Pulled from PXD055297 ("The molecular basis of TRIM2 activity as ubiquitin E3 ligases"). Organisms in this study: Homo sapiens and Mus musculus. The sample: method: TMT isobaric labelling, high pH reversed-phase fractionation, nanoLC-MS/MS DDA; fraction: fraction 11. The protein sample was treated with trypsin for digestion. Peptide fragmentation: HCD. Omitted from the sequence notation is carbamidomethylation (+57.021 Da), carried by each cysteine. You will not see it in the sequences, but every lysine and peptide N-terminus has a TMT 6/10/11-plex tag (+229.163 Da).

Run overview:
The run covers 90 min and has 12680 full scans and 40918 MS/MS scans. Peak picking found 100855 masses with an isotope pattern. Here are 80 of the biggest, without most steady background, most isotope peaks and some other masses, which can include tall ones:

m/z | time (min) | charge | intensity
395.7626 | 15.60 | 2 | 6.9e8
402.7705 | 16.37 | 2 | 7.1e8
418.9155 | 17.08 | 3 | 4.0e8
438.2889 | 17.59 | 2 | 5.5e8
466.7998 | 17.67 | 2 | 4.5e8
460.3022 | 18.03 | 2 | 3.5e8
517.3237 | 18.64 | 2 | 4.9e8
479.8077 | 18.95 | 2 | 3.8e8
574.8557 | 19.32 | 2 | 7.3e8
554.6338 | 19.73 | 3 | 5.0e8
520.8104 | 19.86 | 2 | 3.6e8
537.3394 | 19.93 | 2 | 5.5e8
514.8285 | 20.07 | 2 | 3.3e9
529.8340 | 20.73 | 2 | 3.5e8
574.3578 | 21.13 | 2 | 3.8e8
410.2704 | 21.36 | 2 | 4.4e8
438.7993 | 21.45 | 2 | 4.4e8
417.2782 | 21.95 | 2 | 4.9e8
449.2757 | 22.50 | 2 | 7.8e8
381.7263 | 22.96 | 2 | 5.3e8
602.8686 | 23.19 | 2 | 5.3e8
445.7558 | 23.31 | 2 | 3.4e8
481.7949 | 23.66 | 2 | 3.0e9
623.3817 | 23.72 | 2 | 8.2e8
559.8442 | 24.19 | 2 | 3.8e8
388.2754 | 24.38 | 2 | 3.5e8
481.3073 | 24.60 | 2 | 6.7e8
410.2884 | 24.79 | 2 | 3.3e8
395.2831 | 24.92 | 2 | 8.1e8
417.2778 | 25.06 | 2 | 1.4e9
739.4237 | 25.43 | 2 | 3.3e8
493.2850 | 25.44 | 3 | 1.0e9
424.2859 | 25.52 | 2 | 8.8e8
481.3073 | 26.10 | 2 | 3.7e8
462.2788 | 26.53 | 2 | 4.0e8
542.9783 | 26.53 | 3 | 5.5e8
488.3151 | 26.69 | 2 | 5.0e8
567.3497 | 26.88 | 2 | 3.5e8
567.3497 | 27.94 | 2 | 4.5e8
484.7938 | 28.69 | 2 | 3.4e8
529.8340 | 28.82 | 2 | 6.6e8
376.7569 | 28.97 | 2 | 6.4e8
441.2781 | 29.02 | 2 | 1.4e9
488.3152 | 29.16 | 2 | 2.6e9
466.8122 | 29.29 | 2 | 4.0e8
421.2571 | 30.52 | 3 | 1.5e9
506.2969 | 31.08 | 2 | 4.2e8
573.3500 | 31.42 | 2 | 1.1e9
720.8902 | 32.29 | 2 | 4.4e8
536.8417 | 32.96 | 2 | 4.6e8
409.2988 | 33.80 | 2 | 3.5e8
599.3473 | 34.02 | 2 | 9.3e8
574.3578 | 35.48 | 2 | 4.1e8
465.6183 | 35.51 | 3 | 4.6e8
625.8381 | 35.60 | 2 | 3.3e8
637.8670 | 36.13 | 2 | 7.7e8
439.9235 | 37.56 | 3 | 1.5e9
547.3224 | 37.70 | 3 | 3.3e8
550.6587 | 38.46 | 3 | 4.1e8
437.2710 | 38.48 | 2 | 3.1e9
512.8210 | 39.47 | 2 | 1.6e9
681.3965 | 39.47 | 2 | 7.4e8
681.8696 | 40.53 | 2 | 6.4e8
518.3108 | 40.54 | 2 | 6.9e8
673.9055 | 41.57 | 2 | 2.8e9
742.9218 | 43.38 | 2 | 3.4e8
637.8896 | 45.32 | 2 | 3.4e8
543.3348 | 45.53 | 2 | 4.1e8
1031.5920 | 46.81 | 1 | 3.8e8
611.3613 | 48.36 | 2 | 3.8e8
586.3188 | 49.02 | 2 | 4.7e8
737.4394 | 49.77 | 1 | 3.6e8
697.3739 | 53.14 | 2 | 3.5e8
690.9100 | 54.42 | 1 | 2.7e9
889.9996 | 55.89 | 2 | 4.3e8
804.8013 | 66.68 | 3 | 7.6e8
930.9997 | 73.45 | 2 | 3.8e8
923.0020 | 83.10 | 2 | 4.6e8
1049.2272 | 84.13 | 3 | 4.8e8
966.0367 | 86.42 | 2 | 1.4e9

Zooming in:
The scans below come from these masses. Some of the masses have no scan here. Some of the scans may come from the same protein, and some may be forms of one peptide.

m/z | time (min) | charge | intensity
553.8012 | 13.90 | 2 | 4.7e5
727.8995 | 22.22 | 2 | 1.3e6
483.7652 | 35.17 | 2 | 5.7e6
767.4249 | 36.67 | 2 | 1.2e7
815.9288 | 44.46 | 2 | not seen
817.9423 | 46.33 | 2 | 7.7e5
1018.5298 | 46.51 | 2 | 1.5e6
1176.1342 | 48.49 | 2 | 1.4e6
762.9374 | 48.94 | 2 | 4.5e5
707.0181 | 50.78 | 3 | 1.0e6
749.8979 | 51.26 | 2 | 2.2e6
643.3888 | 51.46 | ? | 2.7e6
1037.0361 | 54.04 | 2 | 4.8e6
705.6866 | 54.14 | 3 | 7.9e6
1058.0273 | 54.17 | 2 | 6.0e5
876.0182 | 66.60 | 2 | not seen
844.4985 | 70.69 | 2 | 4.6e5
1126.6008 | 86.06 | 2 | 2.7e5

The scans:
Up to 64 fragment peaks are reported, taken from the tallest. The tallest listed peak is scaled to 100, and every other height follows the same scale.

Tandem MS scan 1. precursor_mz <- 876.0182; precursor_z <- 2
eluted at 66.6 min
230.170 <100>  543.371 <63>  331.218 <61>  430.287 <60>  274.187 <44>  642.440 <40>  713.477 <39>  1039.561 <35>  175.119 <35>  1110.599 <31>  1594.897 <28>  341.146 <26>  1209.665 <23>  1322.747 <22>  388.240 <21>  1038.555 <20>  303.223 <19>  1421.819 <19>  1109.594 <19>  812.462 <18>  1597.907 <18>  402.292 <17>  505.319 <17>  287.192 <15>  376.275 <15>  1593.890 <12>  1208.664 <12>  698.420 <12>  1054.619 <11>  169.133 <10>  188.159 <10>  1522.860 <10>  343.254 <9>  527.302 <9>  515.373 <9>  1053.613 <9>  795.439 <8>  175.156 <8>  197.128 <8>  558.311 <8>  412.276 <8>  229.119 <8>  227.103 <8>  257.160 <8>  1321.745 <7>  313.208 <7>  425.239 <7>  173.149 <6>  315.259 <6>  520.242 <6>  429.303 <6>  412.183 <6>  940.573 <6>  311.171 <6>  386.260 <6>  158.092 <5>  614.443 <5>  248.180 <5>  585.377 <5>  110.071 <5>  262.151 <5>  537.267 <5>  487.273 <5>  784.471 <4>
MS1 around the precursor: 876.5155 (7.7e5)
Peaks accounted for:
m/z 175.12: y1
m/z 274.19: y2
m/z 698.42: y6
m/z 812.46: y7
m/z 1038.56: y9
m/z 1109.59: y10
m/z 1208.66: y11
m/z 1321.75: y12
m/z 331.22: b1
m/z 430.29: b2
m/z 543.37: b3
m/z 642.44: b4
m/z 713.48: b5
m/z 1053.61: b8
m/z 158.09: y1-NH3
m/z 257.16: y2-NH3
m/z 795.44: y7-NH3
m/z 412.28: b2-H2O
m/z 303.22: a1
m/z 402.29: a2
m/z 515.37: a3
m/z 614.44: a4
m/z 169.13: internal PV-CO
m/z 197.13: internal PV
m/z 227.10: internal PE
m/z 229.12: internal VE
m/z 311.17: internal NPV
m/z 341.15: internal PEN
m/z 412.18: internal APEN
m/z 425.24: internal PVVE
m/z 537.27: internal PENPV
m/z 230.17: intact tag
m/z 1054.62: b8 M+1
Match: TVLVAPENPVVEVR (near certain, 99%)
From: Cell adhesion molecule 4 (Cadm4, Q8R464)

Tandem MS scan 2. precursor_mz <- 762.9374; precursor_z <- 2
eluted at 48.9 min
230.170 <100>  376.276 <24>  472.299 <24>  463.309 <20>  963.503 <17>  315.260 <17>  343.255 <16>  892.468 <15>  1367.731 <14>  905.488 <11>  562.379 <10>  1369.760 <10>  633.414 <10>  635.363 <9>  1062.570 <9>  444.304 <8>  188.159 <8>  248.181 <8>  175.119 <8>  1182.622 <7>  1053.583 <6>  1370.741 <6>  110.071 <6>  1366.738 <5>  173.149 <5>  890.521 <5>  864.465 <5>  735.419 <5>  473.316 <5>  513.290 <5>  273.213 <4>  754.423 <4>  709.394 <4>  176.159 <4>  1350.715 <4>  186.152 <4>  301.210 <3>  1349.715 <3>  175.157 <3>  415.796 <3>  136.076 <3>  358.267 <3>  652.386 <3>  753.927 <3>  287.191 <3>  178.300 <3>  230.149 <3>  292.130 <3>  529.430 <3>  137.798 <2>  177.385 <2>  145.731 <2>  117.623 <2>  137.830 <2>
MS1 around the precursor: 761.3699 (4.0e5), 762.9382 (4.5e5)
Peaks accounted for:
m/z 376.28: y1
m/z 463.31: y2
m/z 562.38: y3
m/z 633.41: y4
m/z 890.52: y6
m/z 1053.58: y7
m/z 1182.62: y8
m/z 343.26: b1
m/z 472.30: b2
m/z 635.36: b3
m/z 892.47: b5
m/z 963.50: b6
m/z 1062.57: b7
m/z 358.27: y1-H2O
m/z 315.26: a1
m/z 444.30: a2
m/z 864.47: a5
m/z 753.93: parent-H2O++
m/z 754.42: parent-NH3++
m/z 292.13: internal YQ
m/z 136.08: immonium Y
m/z 230.17: intact tag
Match: LEYQEAVSK (near certain, 99%)
From: Immunoglobulin superfamily DCC subclass member 3 (Igdcc3, Q8BQC3)

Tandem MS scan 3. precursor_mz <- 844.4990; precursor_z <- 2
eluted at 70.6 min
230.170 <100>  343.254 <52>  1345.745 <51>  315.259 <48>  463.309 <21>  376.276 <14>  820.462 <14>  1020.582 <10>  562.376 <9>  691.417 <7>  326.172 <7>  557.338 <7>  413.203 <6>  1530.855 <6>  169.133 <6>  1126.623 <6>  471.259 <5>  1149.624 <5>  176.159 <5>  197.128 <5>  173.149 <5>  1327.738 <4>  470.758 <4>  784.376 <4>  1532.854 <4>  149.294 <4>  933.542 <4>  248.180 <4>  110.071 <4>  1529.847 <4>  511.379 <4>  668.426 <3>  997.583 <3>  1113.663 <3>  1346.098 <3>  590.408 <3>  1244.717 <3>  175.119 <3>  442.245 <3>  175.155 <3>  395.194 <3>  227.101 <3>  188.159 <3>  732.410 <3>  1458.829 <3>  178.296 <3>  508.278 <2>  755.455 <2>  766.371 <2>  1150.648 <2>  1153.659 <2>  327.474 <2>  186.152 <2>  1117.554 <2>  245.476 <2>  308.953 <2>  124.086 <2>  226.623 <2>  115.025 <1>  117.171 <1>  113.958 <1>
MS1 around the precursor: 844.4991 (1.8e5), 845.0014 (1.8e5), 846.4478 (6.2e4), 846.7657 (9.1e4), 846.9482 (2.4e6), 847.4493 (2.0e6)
Peaks accounted for:
m/z 376.28: y1
m/z 463.31: y2
m/z 562.38: y3
m/z 691.42: y4
m/z 820.46: y5
m/z 933.54: y6
m/z 1020.58: y7
m/z 1149.62: y8
m/z 1345.75: y10
m/z 343.25: b1
m/z 668.43: b4
m/z 755.46: b5
m/z 997.58: b7
m/z 1126.62: b8
m/z 1327.74: y10-H2O
m/z 315.26: a1
m/z 511.38: a3
m/z 169.13: internal PV-CO
m/z 197.13: internal PV
m/z 326.17: internal PVE
m/z 413.20: internal PVES
m/z 230.17: intact tag
Match: IPVESIEEVSK (near certain, 99%)
From: Protein O-GlcNAcase (Oga, Q9EQQ9)

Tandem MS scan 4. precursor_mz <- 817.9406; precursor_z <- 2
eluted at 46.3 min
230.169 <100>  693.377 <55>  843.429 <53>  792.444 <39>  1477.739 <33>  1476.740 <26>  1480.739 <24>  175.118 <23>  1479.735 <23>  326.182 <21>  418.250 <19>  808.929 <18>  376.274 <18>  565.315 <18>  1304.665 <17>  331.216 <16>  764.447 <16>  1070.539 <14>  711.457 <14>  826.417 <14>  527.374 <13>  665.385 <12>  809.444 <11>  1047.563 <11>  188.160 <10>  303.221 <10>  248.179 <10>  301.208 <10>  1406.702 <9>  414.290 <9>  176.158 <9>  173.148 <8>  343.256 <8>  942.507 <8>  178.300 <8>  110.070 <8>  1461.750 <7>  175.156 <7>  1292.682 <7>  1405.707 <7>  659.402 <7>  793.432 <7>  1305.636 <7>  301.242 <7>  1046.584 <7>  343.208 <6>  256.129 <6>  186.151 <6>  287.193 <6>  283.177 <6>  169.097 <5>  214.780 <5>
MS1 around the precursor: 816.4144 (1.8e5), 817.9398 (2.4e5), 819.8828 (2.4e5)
Peaks accounted for:
m/z 175.12: y1
m/z 343.21: y3
m/z 843.43: y9
m/z 942.51: y10
m/z 1070.54: y11
m/z 1304.67: y13
m/z 331.22: b1
m/z 418.25: b2
m/z 565.32: b3
m/z 693.38: b4
m/z 792.44: b5
m/z 1047.56: b8
m/z 1292.68: b11
m/z 326.18: y3-NH3
m/z 303.22: a1
m/z 764.45: a5
m/z 808.93: parent-H2O++
m/z 169.10: internal PA
m/z 256.13: internal PSA
m/z 230.17: intact tag
Match: TSFQVPSAASSPAR (near certain, 99%)
From: Voltage-dependent T-type calcium channel subunit alpha-1H (Cacna1h, O88427)

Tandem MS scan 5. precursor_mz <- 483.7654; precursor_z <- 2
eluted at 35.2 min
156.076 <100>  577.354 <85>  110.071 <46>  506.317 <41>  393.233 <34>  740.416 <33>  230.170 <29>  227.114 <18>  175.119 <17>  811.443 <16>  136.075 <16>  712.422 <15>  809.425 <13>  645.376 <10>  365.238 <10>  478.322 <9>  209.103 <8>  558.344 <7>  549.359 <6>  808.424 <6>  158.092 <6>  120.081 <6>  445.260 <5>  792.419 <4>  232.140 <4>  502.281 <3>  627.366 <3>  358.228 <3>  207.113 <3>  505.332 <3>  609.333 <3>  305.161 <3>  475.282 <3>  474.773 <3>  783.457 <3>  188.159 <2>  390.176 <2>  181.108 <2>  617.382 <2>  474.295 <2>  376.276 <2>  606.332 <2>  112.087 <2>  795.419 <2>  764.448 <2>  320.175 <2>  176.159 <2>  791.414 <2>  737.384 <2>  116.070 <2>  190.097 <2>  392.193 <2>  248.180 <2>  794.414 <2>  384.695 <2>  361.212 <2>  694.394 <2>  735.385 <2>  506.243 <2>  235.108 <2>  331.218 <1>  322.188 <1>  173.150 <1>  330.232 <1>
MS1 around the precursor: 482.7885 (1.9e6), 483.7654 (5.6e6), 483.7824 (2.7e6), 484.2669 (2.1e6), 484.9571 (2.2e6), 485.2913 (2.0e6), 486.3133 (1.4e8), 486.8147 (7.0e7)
Peaks accounted for: no ion series assigned
Match: unknown

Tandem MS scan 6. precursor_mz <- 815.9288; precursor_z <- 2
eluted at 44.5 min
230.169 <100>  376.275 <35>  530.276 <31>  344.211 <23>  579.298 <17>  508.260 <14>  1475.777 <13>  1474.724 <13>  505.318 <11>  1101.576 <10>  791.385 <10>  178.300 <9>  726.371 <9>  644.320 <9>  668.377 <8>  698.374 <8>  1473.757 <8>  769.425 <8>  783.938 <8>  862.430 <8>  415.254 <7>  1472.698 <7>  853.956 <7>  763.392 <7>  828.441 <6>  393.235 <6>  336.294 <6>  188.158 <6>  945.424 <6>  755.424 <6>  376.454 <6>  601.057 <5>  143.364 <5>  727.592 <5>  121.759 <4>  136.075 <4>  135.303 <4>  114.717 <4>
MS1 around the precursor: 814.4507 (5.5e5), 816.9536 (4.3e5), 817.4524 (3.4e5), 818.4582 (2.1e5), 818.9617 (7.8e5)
Peaks accounted for:
m/z 376.28: y1
m/z 505.32: y2
m/z 668.38: y3
m/z 769.43: y4
m/z 1101.58: y8
m/z 344.21: b1
m/z 415.25: b2
m/z 530.28: b3
m/z 644.32: b5
m/z 791.39: b6
m/z 862.43: b7
m/z 763.39: a6
m/z 136.08: immonium Y
m/z 230.17: intact tag
Match: NADGGFATYEK (near certain, 99%)
From: Lanosterol synthase (Lss, Q8BLN5)

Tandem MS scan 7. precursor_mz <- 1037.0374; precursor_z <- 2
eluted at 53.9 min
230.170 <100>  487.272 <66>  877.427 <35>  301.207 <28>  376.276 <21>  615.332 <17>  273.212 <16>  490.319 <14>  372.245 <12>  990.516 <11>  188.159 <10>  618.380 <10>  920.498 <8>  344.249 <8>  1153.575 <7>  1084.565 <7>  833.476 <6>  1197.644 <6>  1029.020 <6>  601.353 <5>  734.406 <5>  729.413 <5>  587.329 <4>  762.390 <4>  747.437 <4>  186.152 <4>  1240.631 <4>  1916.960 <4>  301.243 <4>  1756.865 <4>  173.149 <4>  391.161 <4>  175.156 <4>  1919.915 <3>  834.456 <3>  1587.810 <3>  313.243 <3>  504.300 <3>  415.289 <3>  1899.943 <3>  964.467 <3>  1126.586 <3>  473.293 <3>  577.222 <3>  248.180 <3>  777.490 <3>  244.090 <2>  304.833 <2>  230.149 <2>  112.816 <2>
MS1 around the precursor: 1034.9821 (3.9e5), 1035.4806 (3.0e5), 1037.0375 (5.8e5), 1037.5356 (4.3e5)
Peaks accounted for:
m/z 376.28: y1
m/z 490.32: y2
m/z 618.38: y3
m/z 833.48: y5
m/z 920.50: y6
m/z 301.21: b1
m/z 372.25: b2
m/z 487.27: b3
m/z 615.33: b4
m/z 877.43: b6
m/z 990.52: b7
m/z 1153.58: b8
m/z 473.29: y2-NH3
m/z 601.35: y3-NH3
m/z 729.41: y4-NH3
m/z 273.21: a1
m/z 344.25: a2
m/z 391.16: internal DQF
m/z 230.17: intact tag
Match: AADQFDLYSSQQNK (near certain, 99%)
From: UPF0461 protein C5orf24 homolog (Q80X32)

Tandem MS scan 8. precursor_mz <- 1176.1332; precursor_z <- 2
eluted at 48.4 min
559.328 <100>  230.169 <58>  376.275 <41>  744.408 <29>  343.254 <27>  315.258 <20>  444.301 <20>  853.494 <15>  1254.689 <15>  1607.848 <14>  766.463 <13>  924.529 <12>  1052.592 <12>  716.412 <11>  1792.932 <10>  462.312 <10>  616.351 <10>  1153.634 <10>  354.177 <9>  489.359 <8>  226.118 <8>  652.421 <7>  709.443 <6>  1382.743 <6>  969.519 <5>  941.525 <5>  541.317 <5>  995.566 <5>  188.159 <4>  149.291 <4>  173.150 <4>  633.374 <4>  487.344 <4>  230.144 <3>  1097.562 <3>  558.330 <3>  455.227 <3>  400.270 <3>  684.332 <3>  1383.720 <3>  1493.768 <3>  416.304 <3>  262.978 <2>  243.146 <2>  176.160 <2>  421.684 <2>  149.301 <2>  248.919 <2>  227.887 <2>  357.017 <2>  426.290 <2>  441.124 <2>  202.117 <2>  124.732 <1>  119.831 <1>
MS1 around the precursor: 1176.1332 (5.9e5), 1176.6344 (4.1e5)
Peaks accounted for:
m/z 376.28: y1
m/z 489.36: y2
m/z 652.42: y3
m/z 709.44: y4
m/z 766.46: y5
m/z 853.49: y6
m/z 924.53: y7
m/z 995.57: y8
m/z 1052.59: y9
m/z 1153.63: y10
m/z 1254.69: y11
m/z 1382.74: y12
m/z 1607.85: y14
m/z 1792.93: y16
m/z 343.25: b1
m/z 444.30: b2
m/z 559.33: b3
m/z 616.35: b4
m/z 744.41: b5
m/z 969.52: b7
m/z 1493.77: y13-NH3
m/z 426.29: b2-H2O
m/z 541.32: b3-H2O
m/z 315.26: a1
m/z 416.30: a2
m/z 716.41: a5
m/z 941.53: a7
m/z 226.12: internal QP
m/z 354.18: internal QPQ
m/z 455.23: internal PQQT
m/z 230.17: intact tag
Match: ITN[Deamidated]GQPQQTTGAASGGYIK (near certain, 99%)
From: Synaptosomal-associated protein 23 (Snap23, O09044)

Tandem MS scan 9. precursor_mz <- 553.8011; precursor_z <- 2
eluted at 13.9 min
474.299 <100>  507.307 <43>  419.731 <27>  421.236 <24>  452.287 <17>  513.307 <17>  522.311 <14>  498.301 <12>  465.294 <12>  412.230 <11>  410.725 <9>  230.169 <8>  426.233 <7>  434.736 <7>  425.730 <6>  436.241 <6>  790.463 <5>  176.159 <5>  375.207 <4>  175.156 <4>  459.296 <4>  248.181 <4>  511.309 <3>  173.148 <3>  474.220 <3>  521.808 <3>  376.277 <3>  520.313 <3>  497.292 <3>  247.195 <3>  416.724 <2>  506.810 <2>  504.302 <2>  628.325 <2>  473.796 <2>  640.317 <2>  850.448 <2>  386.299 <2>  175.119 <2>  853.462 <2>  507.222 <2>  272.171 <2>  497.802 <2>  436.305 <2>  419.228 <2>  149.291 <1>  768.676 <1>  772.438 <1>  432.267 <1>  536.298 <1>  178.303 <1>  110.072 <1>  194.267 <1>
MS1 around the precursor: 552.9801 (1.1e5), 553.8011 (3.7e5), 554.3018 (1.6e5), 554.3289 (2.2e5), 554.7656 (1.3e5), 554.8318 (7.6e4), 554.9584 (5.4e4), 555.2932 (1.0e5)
Peaks accounted for: no ion series assigned
Match: unidentified

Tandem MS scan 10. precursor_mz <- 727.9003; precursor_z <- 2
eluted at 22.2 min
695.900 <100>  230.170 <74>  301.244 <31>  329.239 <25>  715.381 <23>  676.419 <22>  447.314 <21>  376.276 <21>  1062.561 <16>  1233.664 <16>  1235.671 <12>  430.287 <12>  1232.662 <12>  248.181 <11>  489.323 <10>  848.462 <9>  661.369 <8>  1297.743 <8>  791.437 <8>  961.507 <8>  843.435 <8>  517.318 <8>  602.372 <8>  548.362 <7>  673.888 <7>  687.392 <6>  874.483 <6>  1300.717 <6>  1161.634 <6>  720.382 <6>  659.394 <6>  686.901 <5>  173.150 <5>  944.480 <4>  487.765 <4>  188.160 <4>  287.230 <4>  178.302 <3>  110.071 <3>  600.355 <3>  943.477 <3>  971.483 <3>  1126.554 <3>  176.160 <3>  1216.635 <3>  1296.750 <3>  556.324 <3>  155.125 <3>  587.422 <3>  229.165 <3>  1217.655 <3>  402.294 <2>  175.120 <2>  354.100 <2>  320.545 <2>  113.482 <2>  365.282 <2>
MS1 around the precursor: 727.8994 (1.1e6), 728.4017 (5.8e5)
Peaks accounted for:
m/z 376.28: y1
m/z 447.31: y2
m/z 548.36: y3
m/z 676.42: y4
m/z 1126.55: y8
m/z 329.24: b1
m/z 430.29: b2
m/z 517.32: b3
m/z 659.39: y4-NH3
m/z 874.48: y6-CH4SO
m/z 1062.56: y8-CH4SO
m/z 600.36: b4-CH4SO
m/z 715.38: b5-CH4SO
m/z 301.24: a1
m/z 402.29: a2
m/z 489.32: a3
m/z 695.90: parent-CH4SO++
m/z 230.17: intact tag
Match: VTSM[Oxidation]DQTAK (near certain, 99%)
From: TEA domain family member 1 (Tead1, F6QIG2)

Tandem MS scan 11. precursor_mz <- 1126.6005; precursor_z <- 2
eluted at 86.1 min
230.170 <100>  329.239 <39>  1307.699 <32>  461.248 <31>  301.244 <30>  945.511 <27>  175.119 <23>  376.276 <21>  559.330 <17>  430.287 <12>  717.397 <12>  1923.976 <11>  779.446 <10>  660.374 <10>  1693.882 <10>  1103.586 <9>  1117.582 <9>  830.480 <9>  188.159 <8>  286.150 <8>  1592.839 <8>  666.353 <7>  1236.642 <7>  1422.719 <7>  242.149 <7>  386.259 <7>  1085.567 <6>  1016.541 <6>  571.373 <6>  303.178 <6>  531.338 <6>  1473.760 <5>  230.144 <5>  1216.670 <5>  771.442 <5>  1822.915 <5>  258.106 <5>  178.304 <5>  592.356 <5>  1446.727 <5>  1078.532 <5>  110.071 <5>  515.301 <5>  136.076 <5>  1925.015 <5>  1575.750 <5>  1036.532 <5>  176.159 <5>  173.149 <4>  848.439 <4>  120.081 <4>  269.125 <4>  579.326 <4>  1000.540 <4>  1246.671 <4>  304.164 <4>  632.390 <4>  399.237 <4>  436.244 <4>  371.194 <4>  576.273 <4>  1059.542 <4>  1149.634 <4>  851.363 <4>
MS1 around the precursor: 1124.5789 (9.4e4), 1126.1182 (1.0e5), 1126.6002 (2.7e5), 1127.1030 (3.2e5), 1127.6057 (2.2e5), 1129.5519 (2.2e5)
Peaks accounted for:
m/z 175.12: y1
m/z 303.18: y2
m/z 579.33: y4
m/z 666.35: y5
m/z 779.45: y6
m/z 1036.53: y8
m/z 1149.63: y9
m/z 1236.64: y10
m/z 1307.70: y11
m/z 1422.72: y12
m/z 1592.84: y14
m/z 1693.88: y15
m/z 1822.92: y16
m/z 1923.98: y17
m/z 329.24: b1
m/z 430.29: b2
m/z 559.33: b3
m/z 660.37: b4
m/z 717.40: b5
m/z 830.48: b6
m/z 945.51: b7
m/z 1016.54: b8
m/z 1103.59: b9
m/z 1216.67: b10
m/z 1473.76: b12
m/z 286.15: y2-NH3
m/z 399.24: y3-NH3
m/z 1085.57: b9-H2O
m/z 301.24: a1
m/z 531.34: a3
m/z 1117.58: parent-H2O++
m/z 242.15: internal LQ
m/z 371.19: internal LQE
m/z 136.08: immonium Y
m/z 230.17: intact tag
Match: VTETGLDASLQELSYLQR (near certain, 99%)
From: F-box/LRR-repeat protein 12 (Fbxl12, Q9EPX5)

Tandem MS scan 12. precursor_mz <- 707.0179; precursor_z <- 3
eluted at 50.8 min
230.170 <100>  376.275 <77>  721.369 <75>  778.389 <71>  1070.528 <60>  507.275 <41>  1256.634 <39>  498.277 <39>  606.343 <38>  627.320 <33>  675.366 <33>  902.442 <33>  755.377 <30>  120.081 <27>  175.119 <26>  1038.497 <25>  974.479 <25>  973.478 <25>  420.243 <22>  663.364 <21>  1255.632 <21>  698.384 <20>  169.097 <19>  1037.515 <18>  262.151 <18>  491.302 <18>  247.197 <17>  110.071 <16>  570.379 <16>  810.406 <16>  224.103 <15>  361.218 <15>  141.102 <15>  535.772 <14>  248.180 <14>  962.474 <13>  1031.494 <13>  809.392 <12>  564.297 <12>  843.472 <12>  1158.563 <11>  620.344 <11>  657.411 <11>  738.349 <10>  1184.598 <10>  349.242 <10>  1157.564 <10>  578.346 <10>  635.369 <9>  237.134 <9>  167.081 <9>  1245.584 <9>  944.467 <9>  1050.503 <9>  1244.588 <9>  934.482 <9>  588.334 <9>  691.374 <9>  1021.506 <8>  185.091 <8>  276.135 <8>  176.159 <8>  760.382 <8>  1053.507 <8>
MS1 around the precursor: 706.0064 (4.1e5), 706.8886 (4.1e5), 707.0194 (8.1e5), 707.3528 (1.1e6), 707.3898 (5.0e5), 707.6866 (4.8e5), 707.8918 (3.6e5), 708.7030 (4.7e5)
Peaks accounted for:
m/z 175.12: y1
m/z 262.15: y2
m/z 361.22: y3
m/z 498.28: y4
m/z 627.32: y5
m/z 755.38: y6
m/z 902.44: y7
m/z 973.48: y8
m/z 1070.53: y9
m/z 535.77: y9++
m/z 1157.56: y10
m/z 1244.59: y11
m/z 420.24: b1
m/z 507.28: b2
m/z 606.34: b3
m/z 721.37: b4
m/z 778.39: b5
m/z 962.47: b7
m/z 738.35: y6-NH3
m/z 1053.51: y9-NH3
m/z 588.33: b3-H2O
m/z 760.38: b5-H2O
m/z 944.47: b7-H2O
m/z 1031.49: b8-H2O
m/z 578.35: a3
m/z 934.48: a7
m/z 141.10: internal PA-CO
m/z 167.08: internal PS-H2O
m/z 169.10: internal PA
m/z 185.09: internal PS
m/z 237.13: internal HV
m/z 276.14: internal FQ
m/z 110.07: immonium H
m/z 120.08: immonium F
m/z 230.17: intact tag
m/z 974.48: y8 M+1
m/z 1158.56: y10 M+1
m/z 1245.58: y11 M+1
Match: W[Trp->Kynurenin]SVDGPSSPAFQEHVSR (very likely, 90%)
From: Lanosterol synthase (Lss, Q8BLN5)

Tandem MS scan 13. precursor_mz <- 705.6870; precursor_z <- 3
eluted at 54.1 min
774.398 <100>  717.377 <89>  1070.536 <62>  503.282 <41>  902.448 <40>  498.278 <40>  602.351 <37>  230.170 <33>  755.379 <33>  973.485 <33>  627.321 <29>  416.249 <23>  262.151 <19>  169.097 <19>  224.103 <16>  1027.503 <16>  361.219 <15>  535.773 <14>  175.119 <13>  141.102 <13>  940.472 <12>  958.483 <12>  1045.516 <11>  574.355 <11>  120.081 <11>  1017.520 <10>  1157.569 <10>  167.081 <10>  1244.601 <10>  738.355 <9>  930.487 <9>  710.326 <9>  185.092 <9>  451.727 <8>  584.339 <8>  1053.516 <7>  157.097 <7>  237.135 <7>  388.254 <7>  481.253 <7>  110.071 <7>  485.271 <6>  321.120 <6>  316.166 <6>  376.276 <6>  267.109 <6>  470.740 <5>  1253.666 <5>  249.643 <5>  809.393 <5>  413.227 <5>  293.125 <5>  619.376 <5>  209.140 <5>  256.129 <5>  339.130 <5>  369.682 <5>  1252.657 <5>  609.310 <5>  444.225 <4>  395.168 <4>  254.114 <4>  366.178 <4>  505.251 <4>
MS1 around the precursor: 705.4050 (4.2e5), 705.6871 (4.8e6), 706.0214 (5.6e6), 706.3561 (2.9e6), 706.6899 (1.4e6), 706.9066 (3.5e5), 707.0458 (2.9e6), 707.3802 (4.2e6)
Compared with scan 12, this peptide measures about 3.99 Da lighter. The peaks in common include that scan's y5, y6, y7, y8, y9, y9++, y10 and y11. Moved by the same mass: scan 12's b1 to 416.25, b2 to 503.28, b3 to 602.35, b4 to 717.38, b5 to 774.40.
Peaks accounted for:
m/z 175.12: y1
m/z 262.15: y2
m/z 361.22: y3
m/z 498.28: y4
m/z 249.64: y4++
m/z 627.32: y5
m/z 755.38: y6
m/z 902.45: y7
m/z 451.73: y7++
m/z 973.49: y8
m/z 1070.54: y9
m/z 535.77: y9++
m/z 1157.57: y10
m/z 1244.60: y11
m/z 416.25: b1
m/z 503.28: b2
m/z 602.35: b3
m/z 717.38: b4
m/z 774.40: b5
m/z 958.48: b7
m/z 1045.52: b8
m/z 481.25: y4-NH3
m/z 609.31: y5-H2O
m/z 738.36: y6-NH3
m/z 369.68: y6-NH3++
m/z 1053.52: y9-NH3
m/z 485.27: b2-H2O
m/z 584.34: b3-H2O
m/z 940.47: b7-H2O
m/z 1027.50: b8-H2O
m/z 388.25: a1
m/z 574.36: a3
m/z 930.49: a7
m/z 1017.52: a8
m/z 141.10: internal PA-CO
m/z 157.10: internal PS-CO
m/z 167.08: internal PS-H2O
m/z 169.10: internal PA
m/z 185.09: internal PS
m/z 209.14: internal HV-CO
m/z 237.14: internal HV
m/z 256.13: internal SPA
m/z 267.11: internal EH
m/z 316.17: internal PAF
m/z 366.18: internal EHV
m/z 395.17: internal QEH
m/z 444.23: internal PAFQ
m/z 710.33: internal PAFQEH
m/z 110.07: immonium H
m/z 120.08: immonium F
m/z 230.17: intact tag
Match: WSVDGPSSPAFQEHVSR (near certain, 99%)
From: Lanosterol synthase (Lss, Q8BLN5)

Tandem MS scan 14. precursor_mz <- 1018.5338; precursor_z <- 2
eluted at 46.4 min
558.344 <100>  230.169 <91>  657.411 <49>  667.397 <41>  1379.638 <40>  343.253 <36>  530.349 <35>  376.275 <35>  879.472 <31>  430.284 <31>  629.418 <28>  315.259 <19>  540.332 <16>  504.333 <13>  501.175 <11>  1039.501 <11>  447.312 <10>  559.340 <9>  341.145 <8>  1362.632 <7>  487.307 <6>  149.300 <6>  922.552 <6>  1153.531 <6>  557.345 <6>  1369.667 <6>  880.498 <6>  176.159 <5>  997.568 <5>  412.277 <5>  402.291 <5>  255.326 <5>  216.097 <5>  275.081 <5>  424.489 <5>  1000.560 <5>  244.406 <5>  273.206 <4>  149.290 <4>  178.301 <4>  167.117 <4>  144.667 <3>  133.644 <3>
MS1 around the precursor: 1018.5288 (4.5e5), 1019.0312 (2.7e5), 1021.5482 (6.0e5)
Peaks accounted for:
m/z 376.28: y1
m/z 504.33: y2
m/z 667.40: y3
m/z 879.47: y5
m/z 1039.50: y6
m/z 1379.64: y9
m/z 343.25: b1
m/z 430.28: b2
m/z 558.34: b3
m/z 657.41: b4
m/z 1369.67: b10
m/z 487.31: y2-NH3
m/z 412.28: b2-H2O
m/z 540.33: b3-H2O
m/z 315.26: a1
m/z 402.29: a2
m/z 530.35: a3
m/z 629.42: a4
m/z 216.10: internal SQ
m/z 275.08: internal NC
m/z 341.15: internal PEN
m/z 501.18: internal PENC
m/z 230.17: intact tag
Match: LSQVPENCPDYQK (near certain, 99%)
From: Lanosterol synthase (Lss, Q8BLN5)

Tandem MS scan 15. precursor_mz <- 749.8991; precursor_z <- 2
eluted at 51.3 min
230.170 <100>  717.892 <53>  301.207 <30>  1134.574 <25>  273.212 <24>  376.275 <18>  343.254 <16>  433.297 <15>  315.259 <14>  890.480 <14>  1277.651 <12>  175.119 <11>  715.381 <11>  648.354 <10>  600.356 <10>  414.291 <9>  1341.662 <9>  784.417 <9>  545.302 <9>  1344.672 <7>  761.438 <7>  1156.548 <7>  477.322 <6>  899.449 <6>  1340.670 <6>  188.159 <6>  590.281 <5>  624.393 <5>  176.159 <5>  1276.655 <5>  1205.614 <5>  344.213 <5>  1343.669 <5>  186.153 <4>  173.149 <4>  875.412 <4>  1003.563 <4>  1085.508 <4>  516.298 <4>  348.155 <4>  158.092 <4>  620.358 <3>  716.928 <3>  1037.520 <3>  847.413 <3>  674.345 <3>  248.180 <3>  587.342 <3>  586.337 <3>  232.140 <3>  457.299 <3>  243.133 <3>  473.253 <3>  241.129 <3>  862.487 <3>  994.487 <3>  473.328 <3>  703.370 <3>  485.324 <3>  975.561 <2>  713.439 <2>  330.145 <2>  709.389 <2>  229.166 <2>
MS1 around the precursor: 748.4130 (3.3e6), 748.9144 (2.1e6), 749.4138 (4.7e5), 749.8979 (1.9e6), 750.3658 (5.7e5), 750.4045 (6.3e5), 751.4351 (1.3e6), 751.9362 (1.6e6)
Peaks accounted for:
m/z 376.28: y1
m/z 477.32: y2
m/z 624.39: y3
m/z 784.42: y4
m/z 899.45: y5
m/z 1085.51: y7
m/z 1156.55: y8
m/z 343.25: b1
m/z 414.29: b2
m/z 485.32: b3
m/z 600.36: b4
m/z 715.38: b5
m/z 875.41: b6
m/z 315.26: a1
m/z 847.41: a6
m/z 230.17: intact tag
Match: IAADDCFTK (near certain, 99%)
From: Lanosterol synthase (Lss, Q8BLN5)

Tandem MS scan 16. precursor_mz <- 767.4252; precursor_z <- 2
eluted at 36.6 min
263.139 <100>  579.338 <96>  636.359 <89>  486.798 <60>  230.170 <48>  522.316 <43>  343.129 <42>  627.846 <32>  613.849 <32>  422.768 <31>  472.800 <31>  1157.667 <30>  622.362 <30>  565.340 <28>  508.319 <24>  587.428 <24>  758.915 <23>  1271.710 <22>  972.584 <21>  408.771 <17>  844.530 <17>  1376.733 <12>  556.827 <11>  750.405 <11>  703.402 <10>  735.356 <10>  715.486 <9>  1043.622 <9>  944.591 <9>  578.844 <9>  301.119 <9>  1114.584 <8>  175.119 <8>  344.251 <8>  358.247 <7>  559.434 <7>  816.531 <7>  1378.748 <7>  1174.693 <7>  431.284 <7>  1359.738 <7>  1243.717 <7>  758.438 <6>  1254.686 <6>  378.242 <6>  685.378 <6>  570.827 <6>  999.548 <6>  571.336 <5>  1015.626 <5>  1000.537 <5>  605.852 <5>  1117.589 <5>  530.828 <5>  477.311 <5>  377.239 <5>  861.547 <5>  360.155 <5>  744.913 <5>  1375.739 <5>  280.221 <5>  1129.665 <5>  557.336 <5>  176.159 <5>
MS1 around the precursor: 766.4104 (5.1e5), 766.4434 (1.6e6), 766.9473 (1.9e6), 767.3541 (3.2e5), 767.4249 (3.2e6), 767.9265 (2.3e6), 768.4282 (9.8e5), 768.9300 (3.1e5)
Peaks accounted for:
m/z 263.14: y2
m/z 587.43: b1
m/z 715.49: b2
m/z 844.53: b3
m/z 972.58: b4
m/z 486.80: b4++
m/z 1043.62: b5
m/z 522.32: b5++
m/z 1157.67: b6
m/z 579.34: b6++
m/z 1271.71: b7
m/z 636.36: b7++
m/z 360.16: y3-NH3
m/z 570.83: b6-NH3++
m/z 1254.69: b7-NH3
m/z 627.85: b7-NH3++
m/z 559.43: a1
m/z 816.53: a3
m/z 944.59: a4
m/z 1015.63: a5
m/z 1129.67: a6
m/z 1243.72: a7
m/z 758.92: parent-NH3++
m/z 230.17: intact tag
Match: KQEQANNPF (near certain, 99%)
From: AP-3 complex subunit delta-1 (Ap3d1, O54774)

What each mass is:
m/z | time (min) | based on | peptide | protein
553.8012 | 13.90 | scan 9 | no label | -
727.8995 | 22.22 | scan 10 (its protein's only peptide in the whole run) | VTSM[Oxidation]DQTAK | Tead1 (rests on one peptide)
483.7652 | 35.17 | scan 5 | no label | -
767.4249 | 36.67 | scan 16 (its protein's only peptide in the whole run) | KQEQANNPF | Ap3d1 (rests on one peptide)
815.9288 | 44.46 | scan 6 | NADGGFATYEK | Lss
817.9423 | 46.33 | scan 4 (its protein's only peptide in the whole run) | TSFQVPSAASSPAR | Cacna1h (rests on one peptide)
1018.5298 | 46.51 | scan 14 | LSQVPENCPDYQK | Lss
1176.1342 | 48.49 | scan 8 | ITN[Deamidated]GQPQQTTGAASGGYIK | Snap23
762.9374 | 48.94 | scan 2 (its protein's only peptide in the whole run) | LEYQEAVSK | Igdcc3 (rests on one peptide)
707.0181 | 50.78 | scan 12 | W[Trp->Kynurenin]SVDGPSSPAFQEHVSR | Lss
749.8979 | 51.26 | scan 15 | IAADDCFTK | Lss
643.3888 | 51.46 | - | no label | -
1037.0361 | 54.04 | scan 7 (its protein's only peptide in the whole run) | AADQFDLYSSQQNK | UPF0461 protein C5orf24 homolog (Q80X32) (rests on one peptide)
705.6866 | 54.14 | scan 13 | WSVDGPSSPAFQEHVSR | Lss
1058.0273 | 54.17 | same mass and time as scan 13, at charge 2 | WSVDGPSSPAFQEHVSR | Lss
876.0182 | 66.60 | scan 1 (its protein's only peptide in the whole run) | TVLVAPENPVVEVR | Cadm4 (rests on one peptide)
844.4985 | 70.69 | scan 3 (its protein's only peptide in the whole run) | IPVESIEEVSK | Oga (rests on one peptide)
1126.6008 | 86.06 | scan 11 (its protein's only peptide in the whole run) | VTETGLDASLQELSYLQR | Fbxl12 (rests on one peptide)

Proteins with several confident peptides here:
- Scans 6, 12, 13, 14 and 15: 4 peptides of Lanosterol synthase (Lss, Q8BLN5). These scans cover residues 324-332, 349-365, 421-433 and 496-506 of its 733 residues.